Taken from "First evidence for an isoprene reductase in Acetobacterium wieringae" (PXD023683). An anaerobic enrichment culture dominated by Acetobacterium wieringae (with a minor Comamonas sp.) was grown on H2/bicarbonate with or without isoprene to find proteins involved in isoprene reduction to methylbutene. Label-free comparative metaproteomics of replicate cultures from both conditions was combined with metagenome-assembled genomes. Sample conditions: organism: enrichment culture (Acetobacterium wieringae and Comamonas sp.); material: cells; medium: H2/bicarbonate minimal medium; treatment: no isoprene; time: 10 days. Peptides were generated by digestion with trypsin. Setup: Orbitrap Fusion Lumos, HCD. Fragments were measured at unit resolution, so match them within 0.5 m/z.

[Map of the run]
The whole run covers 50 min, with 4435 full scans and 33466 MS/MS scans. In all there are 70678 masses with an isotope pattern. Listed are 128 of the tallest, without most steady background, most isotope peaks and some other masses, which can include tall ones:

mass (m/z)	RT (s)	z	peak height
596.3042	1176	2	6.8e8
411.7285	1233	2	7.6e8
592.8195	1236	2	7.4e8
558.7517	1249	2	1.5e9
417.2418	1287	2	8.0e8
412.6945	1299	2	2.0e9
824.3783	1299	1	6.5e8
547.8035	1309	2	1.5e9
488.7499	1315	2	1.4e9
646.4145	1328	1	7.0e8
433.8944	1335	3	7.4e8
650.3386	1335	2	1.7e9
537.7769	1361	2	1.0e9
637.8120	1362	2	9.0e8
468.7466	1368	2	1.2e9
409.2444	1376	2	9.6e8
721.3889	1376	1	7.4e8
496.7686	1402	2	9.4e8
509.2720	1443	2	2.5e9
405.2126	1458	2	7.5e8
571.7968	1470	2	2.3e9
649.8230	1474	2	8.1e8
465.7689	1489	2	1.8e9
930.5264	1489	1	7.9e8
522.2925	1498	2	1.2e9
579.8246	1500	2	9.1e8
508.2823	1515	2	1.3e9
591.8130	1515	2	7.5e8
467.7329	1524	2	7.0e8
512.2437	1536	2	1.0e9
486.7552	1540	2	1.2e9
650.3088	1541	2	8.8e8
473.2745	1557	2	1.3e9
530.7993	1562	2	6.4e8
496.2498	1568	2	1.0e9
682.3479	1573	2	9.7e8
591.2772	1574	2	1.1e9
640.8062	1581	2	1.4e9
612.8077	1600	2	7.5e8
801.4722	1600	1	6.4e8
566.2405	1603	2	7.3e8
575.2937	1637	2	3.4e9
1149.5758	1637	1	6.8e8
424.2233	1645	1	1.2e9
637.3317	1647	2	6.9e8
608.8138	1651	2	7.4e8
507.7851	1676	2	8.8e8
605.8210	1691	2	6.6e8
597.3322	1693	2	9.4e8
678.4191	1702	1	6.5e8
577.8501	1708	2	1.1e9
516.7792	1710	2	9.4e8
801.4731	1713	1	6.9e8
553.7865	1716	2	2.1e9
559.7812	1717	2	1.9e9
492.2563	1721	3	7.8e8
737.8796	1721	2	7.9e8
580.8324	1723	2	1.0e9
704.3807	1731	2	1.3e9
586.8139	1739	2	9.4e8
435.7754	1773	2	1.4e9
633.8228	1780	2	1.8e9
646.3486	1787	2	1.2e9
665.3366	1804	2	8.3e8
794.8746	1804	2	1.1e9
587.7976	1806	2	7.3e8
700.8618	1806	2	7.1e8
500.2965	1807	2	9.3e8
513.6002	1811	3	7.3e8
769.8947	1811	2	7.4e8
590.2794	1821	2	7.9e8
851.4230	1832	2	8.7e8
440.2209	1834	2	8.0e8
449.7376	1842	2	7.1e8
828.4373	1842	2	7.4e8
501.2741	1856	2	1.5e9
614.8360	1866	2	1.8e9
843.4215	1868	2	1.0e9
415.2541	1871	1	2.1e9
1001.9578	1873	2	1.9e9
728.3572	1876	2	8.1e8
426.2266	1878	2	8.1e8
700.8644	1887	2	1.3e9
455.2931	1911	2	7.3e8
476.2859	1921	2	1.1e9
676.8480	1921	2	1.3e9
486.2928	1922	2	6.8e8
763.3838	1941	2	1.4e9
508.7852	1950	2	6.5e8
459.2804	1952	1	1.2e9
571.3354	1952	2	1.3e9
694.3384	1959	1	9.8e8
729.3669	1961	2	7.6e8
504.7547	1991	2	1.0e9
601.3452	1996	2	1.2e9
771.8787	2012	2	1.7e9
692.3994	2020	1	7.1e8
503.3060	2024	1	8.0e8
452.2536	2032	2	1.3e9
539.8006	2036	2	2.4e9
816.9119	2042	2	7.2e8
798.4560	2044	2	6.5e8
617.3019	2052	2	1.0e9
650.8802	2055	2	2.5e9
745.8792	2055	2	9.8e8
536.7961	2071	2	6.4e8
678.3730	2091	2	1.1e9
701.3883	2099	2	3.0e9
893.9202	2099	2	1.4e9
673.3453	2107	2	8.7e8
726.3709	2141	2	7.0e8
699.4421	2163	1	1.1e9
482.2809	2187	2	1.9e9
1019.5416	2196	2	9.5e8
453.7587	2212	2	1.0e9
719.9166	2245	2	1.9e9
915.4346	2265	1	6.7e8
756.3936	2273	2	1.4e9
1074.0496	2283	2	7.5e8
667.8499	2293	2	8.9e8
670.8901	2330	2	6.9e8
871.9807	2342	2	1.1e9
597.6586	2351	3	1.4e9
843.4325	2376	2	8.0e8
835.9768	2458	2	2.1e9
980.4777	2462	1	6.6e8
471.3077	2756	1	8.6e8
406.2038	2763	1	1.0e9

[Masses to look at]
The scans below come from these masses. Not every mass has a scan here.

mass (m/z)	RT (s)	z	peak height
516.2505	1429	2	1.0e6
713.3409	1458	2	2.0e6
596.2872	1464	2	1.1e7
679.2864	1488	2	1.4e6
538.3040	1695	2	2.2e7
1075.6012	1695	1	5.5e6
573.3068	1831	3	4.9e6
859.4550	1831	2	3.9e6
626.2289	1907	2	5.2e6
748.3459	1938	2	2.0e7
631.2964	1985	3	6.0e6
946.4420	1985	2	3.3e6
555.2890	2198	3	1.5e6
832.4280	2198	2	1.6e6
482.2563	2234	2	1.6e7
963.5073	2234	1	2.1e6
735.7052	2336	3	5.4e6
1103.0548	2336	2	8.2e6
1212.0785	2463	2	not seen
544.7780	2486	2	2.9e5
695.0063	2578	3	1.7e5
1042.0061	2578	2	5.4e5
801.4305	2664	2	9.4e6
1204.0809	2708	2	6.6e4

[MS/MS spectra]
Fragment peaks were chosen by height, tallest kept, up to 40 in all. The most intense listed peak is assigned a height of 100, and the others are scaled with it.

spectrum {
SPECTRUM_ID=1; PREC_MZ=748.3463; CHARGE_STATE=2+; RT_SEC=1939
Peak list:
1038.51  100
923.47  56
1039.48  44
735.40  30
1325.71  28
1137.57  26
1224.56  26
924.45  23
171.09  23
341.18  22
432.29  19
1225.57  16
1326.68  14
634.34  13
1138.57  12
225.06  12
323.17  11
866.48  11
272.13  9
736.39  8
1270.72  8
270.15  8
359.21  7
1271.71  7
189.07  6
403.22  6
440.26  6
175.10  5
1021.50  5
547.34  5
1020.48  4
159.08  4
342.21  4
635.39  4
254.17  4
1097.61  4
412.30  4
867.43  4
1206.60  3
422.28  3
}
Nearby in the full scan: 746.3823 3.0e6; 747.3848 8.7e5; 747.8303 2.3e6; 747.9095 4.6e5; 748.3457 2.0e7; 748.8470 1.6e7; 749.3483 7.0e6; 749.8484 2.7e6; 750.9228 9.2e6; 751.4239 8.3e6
Proposed peptides: {"AVTSVDGMTSDWAR": "very strong"}
Peak identities: 159.08: immonium W, 171.09: b2, 175.10: y1, 254.17: b3-H2O, 272.13: b3, 341.18: b4-H2O, 359.21: b4, 432.29: y3, 440.26: b5-H2O, 547.34: y4, 634.34: y5, 635.39: y5 M+1, 735.40: y6, 736.39: y6 M+1, 866.48: y7, 867.43: y7 M+1, 923.47: y8, 924.45: y8 M+1, 1020.48: y9-H2O, 1021.50: y9-NH3, 1038.51: y9, 1039.48: y9 M+1, 1137.57: y10, 1138.57: y10 M+1, 1206.60: y11-H2O, 1224.56: y11, 1225.57: y11 M+1, 1325.71: y12, 1326.68: y12 M+1

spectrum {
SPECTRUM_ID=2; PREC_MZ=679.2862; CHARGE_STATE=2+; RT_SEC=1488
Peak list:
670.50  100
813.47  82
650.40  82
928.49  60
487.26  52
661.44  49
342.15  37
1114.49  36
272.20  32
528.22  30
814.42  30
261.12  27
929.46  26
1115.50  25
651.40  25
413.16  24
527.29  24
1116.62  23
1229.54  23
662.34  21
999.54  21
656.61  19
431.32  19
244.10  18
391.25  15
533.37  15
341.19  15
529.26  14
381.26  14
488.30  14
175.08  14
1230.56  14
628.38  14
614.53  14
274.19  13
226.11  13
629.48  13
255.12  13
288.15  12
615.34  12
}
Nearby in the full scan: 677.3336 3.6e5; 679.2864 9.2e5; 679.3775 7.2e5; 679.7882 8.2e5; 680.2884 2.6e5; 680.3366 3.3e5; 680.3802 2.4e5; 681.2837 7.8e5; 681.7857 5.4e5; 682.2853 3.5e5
Proposed peptides: {"QDDADYYSQPR": "very strong"}
Peak identities: 175.08: y1, 226.11: b2-H2O, 244.10: b2, 255.12: y2-NH3, 272.20: y2, 341.19: b3-H2O, 342.15: b3-NH3, 413.16: b4-NH3, 487.26: y4, 488.30: y4 M+1, 527.29: b5-H2O, 528.22: b5-NH3, 650.40: y5, 651.40: y5 M+1, 670.50: precursor-H2O^2+, 813.47: y6, 814.42: y6 M+1, 928.49: y7, 929.46: y7 M+1, 999.54: y8, 1114.49: y9, 1115.50: y9 M+1, 1229.54: y10, 1230.56: y10 M+1

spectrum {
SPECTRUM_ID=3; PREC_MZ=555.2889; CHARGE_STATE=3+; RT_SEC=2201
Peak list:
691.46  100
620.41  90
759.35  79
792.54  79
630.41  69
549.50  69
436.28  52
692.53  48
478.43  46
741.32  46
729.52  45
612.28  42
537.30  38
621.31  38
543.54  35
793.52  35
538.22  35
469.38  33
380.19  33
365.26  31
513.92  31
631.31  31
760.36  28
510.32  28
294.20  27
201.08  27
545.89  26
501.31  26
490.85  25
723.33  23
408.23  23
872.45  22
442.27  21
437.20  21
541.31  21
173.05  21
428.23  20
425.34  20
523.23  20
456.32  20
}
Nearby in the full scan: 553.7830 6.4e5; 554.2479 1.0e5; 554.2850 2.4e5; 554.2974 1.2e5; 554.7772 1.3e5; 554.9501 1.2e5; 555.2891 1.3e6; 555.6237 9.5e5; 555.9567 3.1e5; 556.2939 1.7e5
Proposed peptides: {"EGKDEAELTAAIAAFK": "very strong"}
Peak identities: 294.20: y2, 365.26: y3, 380.19: b7^2+, 436.28: y4, 437.20: y4 M+1, 523.23: b10^2+, 541.31: b5-H2O, 612.28: b6-H2O, 620.41: y6, 621.31: y6 M+1, 630.41: b6, 631.31: b6 M+1, 691.46: y7, 692.53: y7 M+1, 741.32: b7-H2O, 759.35: b7, 760.36: b7 M+1, 792.54: y8, 793.52: y8 M+1, 872.45: b8

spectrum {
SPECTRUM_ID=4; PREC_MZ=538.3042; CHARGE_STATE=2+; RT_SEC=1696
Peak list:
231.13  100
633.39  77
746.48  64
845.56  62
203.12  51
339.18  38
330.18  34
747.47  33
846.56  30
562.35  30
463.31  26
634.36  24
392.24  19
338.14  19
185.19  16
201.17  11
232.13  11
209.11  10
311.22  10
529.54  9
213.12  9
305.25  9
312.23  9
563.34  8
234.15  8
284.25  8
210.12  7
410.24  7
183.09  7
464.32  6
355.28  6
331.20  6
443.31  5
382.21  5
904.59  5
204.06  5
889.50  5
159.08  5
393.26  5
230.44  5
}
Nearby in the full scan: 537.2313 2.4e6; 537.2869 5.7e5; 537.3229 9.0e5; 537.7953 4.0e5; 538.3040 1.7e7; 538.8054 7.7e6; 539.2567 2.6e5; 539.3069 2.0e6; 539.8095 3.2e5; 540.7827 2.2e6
Proposed peptides: {"TEVLAVASASK": "very strong"}
Peak identities: 203.12: a2, 213.12: b2-H2O, 231.13: b2, 234.15: y2, 305.25: y3, 330.18: b3, 392.24: y4, 393.26: y4 M+1, 443.31: b4, 463.31: y5, 464.32: y5 M+1, 529.54: precursor-H2O^2+, 562.35: y6, 563.34: y6 M+1, 633.39: y7, 634.36: y7 M+1, 746.48: y8, 747.47: y8 M+1, 845.56: y9, 846.56: y9 M+1

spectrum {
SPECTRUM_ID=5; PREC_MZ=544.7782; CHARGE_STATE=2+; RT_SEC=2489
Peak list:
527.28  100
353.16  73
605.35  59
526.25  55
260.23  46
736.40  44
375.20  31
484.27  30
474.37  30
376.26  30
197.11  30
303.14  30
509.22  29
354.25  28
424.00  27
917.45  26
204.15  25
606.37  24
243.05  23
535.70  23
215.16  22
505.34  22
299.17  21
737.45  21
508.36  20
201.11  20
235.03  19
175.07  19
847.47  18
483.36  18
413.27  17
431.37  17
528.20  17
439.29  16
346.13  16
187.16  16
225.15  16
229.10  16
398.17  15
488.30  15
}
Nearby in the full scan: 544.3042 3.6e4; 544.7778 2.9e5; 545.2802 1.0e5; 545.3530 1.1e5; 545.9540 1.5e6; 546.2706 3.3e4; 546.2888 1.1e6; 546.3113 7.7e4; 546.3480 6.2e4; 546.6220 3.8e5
Proposed peptides: {"(pyro)-QLQMMVDLK": "very strong"}
Peak identities: 197.11: a2, 225.15: b2, 260.23: y2, 303.14: y5^2+, 353.16: b3, 375.20: y3, 474.37: y4, 484.27: b4, 535.70: precursor-H2O^2+, 605.35: y5, 606.37: y5 M+1, 736.40: y6, 737.45: y6 M+1, 847.47: y7-NH3

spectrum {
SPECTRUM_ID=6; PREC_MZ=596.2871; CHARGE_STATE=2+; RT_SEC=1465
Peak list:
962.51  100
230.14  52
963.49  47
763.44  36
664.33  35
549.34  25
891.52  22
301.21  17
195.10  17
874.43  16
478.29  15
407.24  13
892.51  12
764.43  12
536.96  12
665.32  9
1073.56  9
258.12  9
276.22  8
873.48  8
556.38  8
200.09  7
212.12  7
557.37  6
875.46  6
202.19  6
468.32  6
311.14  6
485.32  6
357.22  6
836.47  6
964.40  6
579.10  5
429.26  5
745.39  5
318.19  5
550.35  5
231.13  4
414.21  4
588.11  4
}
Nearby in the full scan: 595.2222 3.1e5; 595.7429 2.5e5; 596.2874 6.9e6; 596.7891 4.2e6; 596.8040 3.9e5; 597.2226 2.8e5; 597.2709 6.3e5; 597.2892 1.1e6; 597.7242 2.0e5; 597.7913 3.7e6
Proposed peptides: {"TQAQVDAAMEK": "very strong"}
Peak identities: 202.19: a2, 212.12: b2-H2O, 230.14: b2, 258.12: y2-H2O, 276.22: y2, 301.21: b3, 407.24: y3, 429.26: b4, 478.29: y4, 536.96: y10-H2O^2+, 549.34: y5, 550.35: y5 M+1, 664.33: y6, 665.32: y6 M+1, 745.39: y7-H2O, 763.44: y7, 764.43: y7 M+1, 873.48: y8-H2O, 874.43: y8-NH3, 875.46: y8-NH3 M+1, 891.52: y8, 892.51: y8 M+1, 962.51: y9, 963.49: y9 M+1, 1073.56: y10-NH3

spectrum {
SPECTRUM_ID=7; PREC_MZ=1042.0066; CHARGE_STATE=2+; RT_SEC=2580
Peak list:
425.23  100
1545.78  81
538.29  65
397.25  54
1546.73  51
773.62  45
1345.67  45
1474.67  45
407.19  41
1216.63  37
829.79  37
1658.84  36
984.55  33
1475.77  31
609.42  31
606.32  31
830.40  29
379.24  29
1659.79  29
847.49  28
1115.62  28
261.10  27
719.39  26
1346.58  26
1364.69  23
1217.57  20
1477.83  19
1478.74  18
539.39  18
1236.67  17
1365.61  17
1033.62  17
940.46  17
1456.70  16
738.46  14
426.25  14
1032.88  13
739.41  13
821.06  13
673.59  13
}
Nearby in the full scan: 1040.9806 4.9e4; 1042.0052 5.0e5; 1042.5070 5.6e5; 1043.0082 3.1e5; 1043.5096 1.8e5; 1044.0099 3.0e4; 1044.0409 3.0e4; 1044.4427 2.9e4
Proposed peptides: {"(pyro)-QLSILAEETMHQLSEENK": "very strong"}
Peak identities: 261.10: y2, 397.25: a4, 407.19: b4-H2O, 425.23: b4, 426.25: b4 M+1, 538.29: b5, 539.39: b5 M+1, 606.32: y5, 609.42: b6, 673.59: y11^2+, 719.39: y6, 738.46: b7, 773.62: y13^2+, 821.06: y14-H2O^2+, 829.79: y14^2+, 847.49: y7, 940.46: a9, 984.55: y8, 1032.88: precursor-H2O^2+, 1115.62: y9, 1216.63: y10, 1217.57: y10 M+1, 1236.67: b11, 1345.67: y11, 1346.58: y11 M+1, 1364.69: b12, 1365.61: b12 M+1, 1456.70: y12-H2O, 1474.67: y12, 1475.77: y12 M+1, 1477.83: b13, 1478.74: b13 M+1, 1545.78: y13, 1546.73: y13 M+1, 1658.84: y14, 1659.79: y14 M+1

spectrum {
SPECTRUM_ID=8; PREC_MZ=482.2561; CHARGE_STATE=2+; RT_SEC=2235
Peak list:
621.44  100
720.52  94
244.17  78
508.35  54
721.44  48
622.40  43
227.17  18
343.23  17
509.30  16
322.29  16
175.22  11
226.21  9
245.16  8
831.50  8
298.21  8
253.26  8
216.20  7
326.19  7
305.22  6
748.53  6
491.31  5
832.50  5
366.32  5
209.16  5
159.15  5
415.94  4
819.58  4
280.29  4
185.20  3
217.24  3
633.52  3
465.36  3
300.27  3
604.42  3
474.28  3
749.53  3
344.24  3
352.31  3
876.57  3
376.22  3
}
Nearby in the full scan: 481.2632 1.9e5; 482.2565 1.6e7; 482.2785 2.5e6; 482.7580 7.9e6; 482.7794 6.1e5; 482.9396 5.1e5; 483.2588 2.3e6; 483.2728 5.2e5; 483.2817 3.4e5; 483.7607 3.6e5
Proposed peptides: {"DQVLWFR": "very strong"}
Peak identities: 159.15: immonium W, 175.22: y1, 216.20: a2, 226.21: b2-H2O, 227.17: b2-NH3, 244.17: b2, 305.22: y2-NH3, 322.29: y2, 326.19: b3-NH3, 343.23: b3, 491.31: y3-NH3, 508.35: y3, 509.30: y3 M+1, 604.42: y4-NH3, 621.44: y4, 622.40: y4 M+1, 720.52: y5, 721.44: y5 M+1, 831.50: y6-NH3, 832.50: y6-NH3 M+1

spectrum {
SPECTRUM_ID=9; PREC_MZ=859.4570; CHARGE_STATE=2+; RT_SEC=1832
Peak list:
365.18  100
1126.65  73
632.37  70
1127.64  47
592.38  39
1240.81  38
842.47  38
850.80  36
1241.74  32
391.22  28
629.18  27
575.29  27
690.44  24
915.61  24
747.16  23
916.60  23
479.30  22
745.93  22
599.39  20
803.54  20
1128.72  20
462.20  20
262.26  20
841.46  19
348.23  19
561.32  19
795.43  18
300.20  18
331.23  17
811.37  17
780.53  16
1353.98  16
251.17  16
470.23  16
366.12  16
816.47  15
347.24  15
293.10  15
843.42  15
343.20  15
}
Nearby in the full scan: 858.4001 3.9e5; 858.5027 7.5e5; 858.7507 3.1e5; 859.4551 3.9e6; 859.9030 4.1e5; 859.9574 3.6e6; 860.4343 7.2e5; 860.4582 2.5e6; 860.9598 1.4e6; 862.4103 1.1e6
Proposed peptides: {"INHLNPNPQVEMLAK": "very strong"}
Peak identities: 331.23: y3, 347.24: b3-H2O, 348.23: b3-NH3, 365.18: b3, 366.12: b3 M+1, 462.20: y4, 575.29: b5-NH3, 592.38: b5, 690.44: y6, 745.93: y13^2+, 803.54: b7, 850.80: precursor-H2O^2+, 915.61: y8, 1126.65: y10, 1240.81: y11, 1241.74: y11 M+1, 1353.98: y12

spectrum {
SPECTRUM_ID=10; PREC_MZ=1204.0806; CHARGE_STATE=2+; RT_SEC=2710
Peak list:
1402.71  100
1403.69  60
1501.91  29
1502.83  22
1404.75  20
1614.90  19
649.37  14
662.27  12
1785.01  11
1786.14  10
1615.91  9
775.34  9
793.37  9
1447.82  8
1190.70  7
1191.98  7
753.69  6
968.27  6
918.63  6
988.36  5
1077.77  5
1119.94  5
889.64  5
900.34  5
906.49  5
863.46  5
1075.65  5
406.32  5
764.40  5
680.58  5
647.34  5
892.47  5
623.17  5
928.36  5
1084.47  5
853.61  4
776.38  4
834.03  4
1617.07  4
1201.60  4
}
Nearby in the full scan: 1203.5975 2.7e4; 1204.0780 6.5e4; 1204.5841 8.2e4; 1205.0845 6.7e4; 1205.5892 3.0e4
Proposed peptides: {"EYMAQGLLVPDDLVVDMVEDR": "very strong"}
Peak identities: 406.32: b3-H2O, 649.37: y5, 662.27: b6-H2O, 764.40: y6, 775.34: b7-H2O, 793.37: b7, 863.46: y7, 889.64: b8-NH3, 906.49: b8, 1075.65: y9, 1190.70: y10, 1402.71: y12, 1403.69: y12 M+1, 1501.91: y13, 1502.83: y13 M+1, 1614.90: y14, 1615.91: y14 M+1, 1785.01: y16, 1786.14: y16 M+1

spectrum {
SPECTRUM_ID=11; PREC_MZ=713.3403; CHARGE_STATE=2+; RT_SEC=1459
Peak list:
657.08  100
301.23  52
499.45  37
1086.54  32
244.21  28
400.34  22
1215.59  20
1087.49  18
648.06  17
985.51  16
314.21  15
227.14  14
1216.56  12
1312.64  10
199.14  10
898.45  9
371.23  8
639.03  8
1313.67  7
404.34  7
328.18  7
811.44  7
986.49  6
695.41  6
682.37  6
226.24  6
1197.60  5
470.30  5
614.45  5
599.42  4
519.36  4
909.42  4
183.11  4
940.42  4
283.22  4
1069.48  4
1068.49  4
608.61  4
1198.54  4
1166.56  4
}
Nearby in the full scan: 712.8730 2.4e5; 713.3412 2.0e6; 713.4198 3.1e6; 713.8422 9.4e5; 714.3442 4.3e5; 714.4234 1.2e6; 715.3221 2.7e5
Proposed peptides: {"IPETSSEYDKEK": "very strong"}
Peak identities: 183.11: a2, 404.34: y3, 519.36: y4, 599.42: y10-H2O^2+, 608.61: y10^2+, 648.06: y11-H2O^2+, 657.08: y11^2+, 682.37: y5, 811.44: y6, 898.45: y7, 985.51: y8, 986.49: y8 M+1, 1068.49: y9-H2O, 1069.48: y9-NH3, 1086.54: y9, 1087.49: y9 M+1, 1197.60: y10-H2O, 1215.59: y10, 1216.56: y10 M+1, 1312.64: y11, 1313.67: y11 M+1

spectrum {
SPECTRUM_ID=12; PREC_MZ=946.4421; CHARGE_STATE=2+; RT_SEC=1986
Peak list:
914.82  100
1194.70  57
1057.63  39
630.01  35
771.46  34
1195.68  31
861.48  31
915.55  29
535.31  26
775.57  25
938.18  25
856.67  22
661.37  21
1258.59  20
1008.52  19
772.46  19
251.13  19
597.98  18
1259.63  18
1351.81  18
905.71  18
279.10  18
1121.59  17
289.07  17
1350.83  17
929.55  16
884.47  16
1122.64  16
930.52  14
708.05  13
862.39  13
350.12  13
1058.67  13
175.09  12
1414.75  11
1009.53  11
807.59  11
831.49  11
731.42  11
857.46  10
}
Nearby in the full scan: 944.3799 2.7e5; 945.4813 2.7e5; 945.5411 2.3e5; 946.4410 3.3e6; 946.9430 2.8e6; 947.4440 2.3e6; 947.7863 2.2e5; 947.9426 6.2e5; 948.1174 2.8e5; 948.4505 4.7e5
Proposed peptides: {"DYAQGVHIM(ox)SLGWENR": "very strong"}
Peak identities: 175.09: y1, 251.13: a2, 279.10: b2, 289.07: y2, 350.12: b3, 535.31: b5, 630.01: y10^2+, 661.37: y5, 708.05: y12^2+, 771.46: b7, 772.46: b7 M+1, 807.59: y14^2+, 861.48: y7, 862.39: y7 M+1, 884.47: b8, 1008.52: y8, 1009.53: y8 M+1, 1121.59: y9, 1258.59: y10, 1259.63: y10 M+1, 1414.75: y12

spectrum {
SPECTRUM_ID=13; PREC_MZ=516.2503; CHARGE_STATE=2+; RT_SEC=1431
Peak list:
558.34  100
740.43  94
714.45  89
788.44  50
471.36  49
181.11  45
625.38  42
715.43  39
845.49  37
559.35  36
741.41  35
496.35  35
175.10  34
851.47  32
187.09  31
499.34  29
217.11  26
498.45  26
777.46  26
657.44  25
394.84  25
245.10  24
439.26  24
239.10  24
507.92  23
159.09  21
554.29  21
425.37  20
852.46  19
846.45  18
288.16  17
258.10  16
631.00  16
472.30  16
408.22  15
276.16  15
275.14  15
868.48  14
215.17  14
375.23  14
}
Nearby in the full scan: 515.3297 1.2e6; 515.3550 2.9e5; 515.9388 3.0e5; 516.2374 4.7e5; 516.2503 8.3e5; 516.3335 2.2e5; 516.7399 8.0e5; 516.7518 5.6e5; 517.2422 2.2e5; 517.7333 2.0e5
Proposed peptides: {"GEMGVSPAQR": "strong"}
Peak identities: 159.09: a2, 175.10: y1, 187.09: b2, 375.23: b4, 471.36: y4, 472.30: y4 M+1, 558.34: y5, 559.35: y5 M+1, 657.44: y6, 714.45: y7, 715.43: y7 M+1, 845.49: y8, 846.45: y8 M+1

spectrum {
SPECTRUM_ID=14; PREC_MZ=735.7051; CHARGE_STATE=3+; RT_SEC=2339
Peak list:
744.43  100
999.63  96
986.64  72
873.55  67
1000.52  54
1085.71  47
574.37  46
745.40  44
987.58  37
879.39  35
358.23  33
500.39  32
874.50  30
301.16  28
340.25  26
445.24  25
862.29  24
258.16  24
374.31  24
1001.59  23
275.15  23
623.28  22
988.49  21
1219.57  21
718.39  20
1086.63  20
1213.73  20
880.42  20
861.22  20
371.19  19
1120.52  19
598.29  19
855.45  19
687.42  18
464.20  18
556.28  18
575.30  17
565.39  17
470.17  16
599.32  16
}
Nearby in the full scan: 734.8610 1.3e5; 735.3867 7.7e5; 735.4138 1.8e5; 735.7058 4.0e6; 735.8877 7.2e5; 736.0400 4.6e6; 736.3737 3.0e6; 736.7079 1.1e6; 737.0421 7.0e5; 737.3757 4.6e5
Proposed peptides: {"ADNYTADQIQVLEGLEAVQK": "very strong"}
Peak identities: 258.16: y2-NH3, 275.15: y2, 301.16: b3, 374.31: y3, 445.24: y4, 464.20: b4, 556.28: y5-H2O, 565.39: b5, 574.37: y5, 575.30: y5 M+1, 687.42: y6, 744.43: y7, 745.40: y7 M+1, 855.45: y8-H2O, 873.55: y8, 874.50: y8 M+1, 879.39: b8, 880.42: b8 M+1, 986.64: y9, 987.58: y9 M+1, 1085.71: y10, 1086.63: y10 M+1, 1120.52: b10, 1213.73: y11, 1219.57: b11

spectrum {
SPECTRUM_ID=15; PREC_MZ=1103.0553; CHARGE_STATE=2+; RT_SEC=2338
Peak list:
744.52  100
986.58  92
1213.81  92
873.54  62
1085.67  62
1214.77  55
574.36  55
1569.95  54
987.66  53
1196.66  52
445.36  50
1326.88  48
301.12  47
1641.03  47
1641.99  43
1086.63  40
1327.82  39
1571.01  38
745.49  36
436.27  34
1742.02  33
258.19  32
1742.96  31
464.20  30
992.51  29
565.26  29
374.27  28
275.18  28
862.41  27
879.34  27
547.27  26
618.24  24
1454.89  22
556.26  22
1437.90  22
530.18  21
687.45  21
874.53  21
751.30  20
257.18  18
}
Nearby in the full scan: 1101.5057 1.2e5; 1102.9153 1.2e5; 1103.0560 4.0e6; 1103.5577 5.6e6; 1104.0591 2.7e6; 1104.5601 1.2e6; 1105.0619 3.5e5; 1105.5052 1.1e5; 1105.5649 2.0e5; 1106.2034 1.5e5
Same neutral mass as scan 14, at another charge and at about the same time. Recurring here: that scan's y4, y5, y6, y7, y8, y9, y10 and y11.
Proposed peptides: {"ADNYTADQIQVLEGLEAVQK": "very strong"}
Peak identities: 257.18: y2-H2O, 258.19: y2-NH3, 275.18: y2, 301.12: b3, 374.27: y3, 436.27: a4, 445.36: y4, 464.20: b4, 547.27: b5-H2O, 565.26: b5, 574.36: y5, 618.24: b6-H2O, 687.45: y6, 744.52: y7, 745.49: y7 M+1, 751.30: b7, 862.41: b8-NH3, 873.54: y8, 874.53: y8 M+1, 879.34: b8, 986.58: y9, 987.66: y9 M+1, 992.51: b9, 1085.67: y10, 1086.63: y10 M+1, 1213.81: y11, 1214.77: y11 M+1, 1326.88: y12, 1327.82: y12 M+1, 1437.90: y13-NH3, 1454.89: y13, 1569.95: y14, 1571.01: y14 M+1, 1641.03: y15, 1641.99: y15 M+1, 1742.02: y16, 1742.96: y16 M+1

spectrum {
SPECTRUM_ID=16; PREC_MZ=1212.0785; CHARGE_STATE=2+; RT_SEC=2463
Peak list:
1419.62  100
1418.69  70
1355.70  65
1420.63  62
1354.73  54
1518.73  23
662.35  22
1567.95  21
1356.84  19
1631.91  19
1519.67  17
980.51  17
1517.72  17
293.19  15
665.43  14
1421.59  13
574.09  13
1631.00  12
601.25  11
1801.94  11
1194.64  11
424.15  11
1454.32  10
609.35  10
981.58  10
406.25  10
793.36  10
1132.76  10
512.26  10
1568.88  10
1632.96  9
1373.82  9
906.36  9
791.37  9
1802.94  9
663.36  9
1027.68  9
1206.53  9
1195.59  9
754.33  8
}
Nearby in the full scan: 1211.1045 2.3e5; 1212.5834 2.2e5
Relative to scan 10, the neutral mass is about 16.00 Da heavier. The peaks in common include scan 10's b7 and b8. Shifted by that mass: scan 10's y5 to 665.43, y10 to 1206.53, y12 to 1418.69, y13 to 1517.72, y14 to 1631.00.
Proposed peptides: {"EYMAQGLLVPDDLVVDM(ox)VEDR": "strong"}
Peak identities: 293.19: b2, 406.25: b3-H2O, 424.15: b3, 662.35: b6-H2O, 665.43: y5, 793.36: b7, 906.36: b8, 1206.53: y10, 1418.69: y12, 1517.72: y13, 1631.00: y14

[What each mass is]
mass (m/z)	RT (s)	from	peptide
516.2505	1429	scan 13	GEMGVSPAQR
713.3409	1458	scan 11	IPETSSEYDKEK
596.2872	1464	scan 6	TQAQVDAAMEK
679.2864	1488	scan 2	QDDADYYSQPR
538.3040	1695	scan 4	TEVLAVASASK
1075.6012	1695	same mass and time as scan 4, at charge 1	TEVLAVASASK
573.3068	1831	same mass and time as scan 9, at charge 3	INHLNPNPQVEMLAK
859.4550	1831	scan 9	INHLNPNPQVEMLAK
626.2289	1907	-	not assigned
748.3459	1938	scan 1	AVTSVDGMTSDWAR
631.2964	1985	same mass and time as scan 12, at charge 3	DYAQGVHIM(ox)SLGWENR
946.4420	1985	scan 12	DYAQGVHIM(ox)SLGWENR
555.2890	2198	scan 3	EGKDEAELTAAIAAFK
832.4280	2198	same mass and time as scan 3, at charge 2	EGKDEAELTAAIAAFK
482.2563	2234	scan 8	DQVLWFR
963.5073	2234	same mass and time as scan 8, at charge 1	DQVLWFR
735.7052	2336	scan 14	ADNYTADQIQVLEGLEAVQK
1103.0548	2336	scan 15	ADNYTADQIQVLEGLEAVQK
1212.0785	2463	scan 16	EYMAQGLLVPDDLVVDM(ox)VEDR
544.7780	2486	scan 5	(pyro)-QLQMMVDLK
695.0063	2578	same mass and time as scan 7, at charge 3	(pyro)-QLSILAEETMHQLSEENK
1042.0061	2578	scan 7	(pyro)-QLSILAEETMHQLSEENK
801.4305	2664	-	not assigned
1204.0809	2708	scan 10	EYMAQGLLVPDDLVVDMVEDR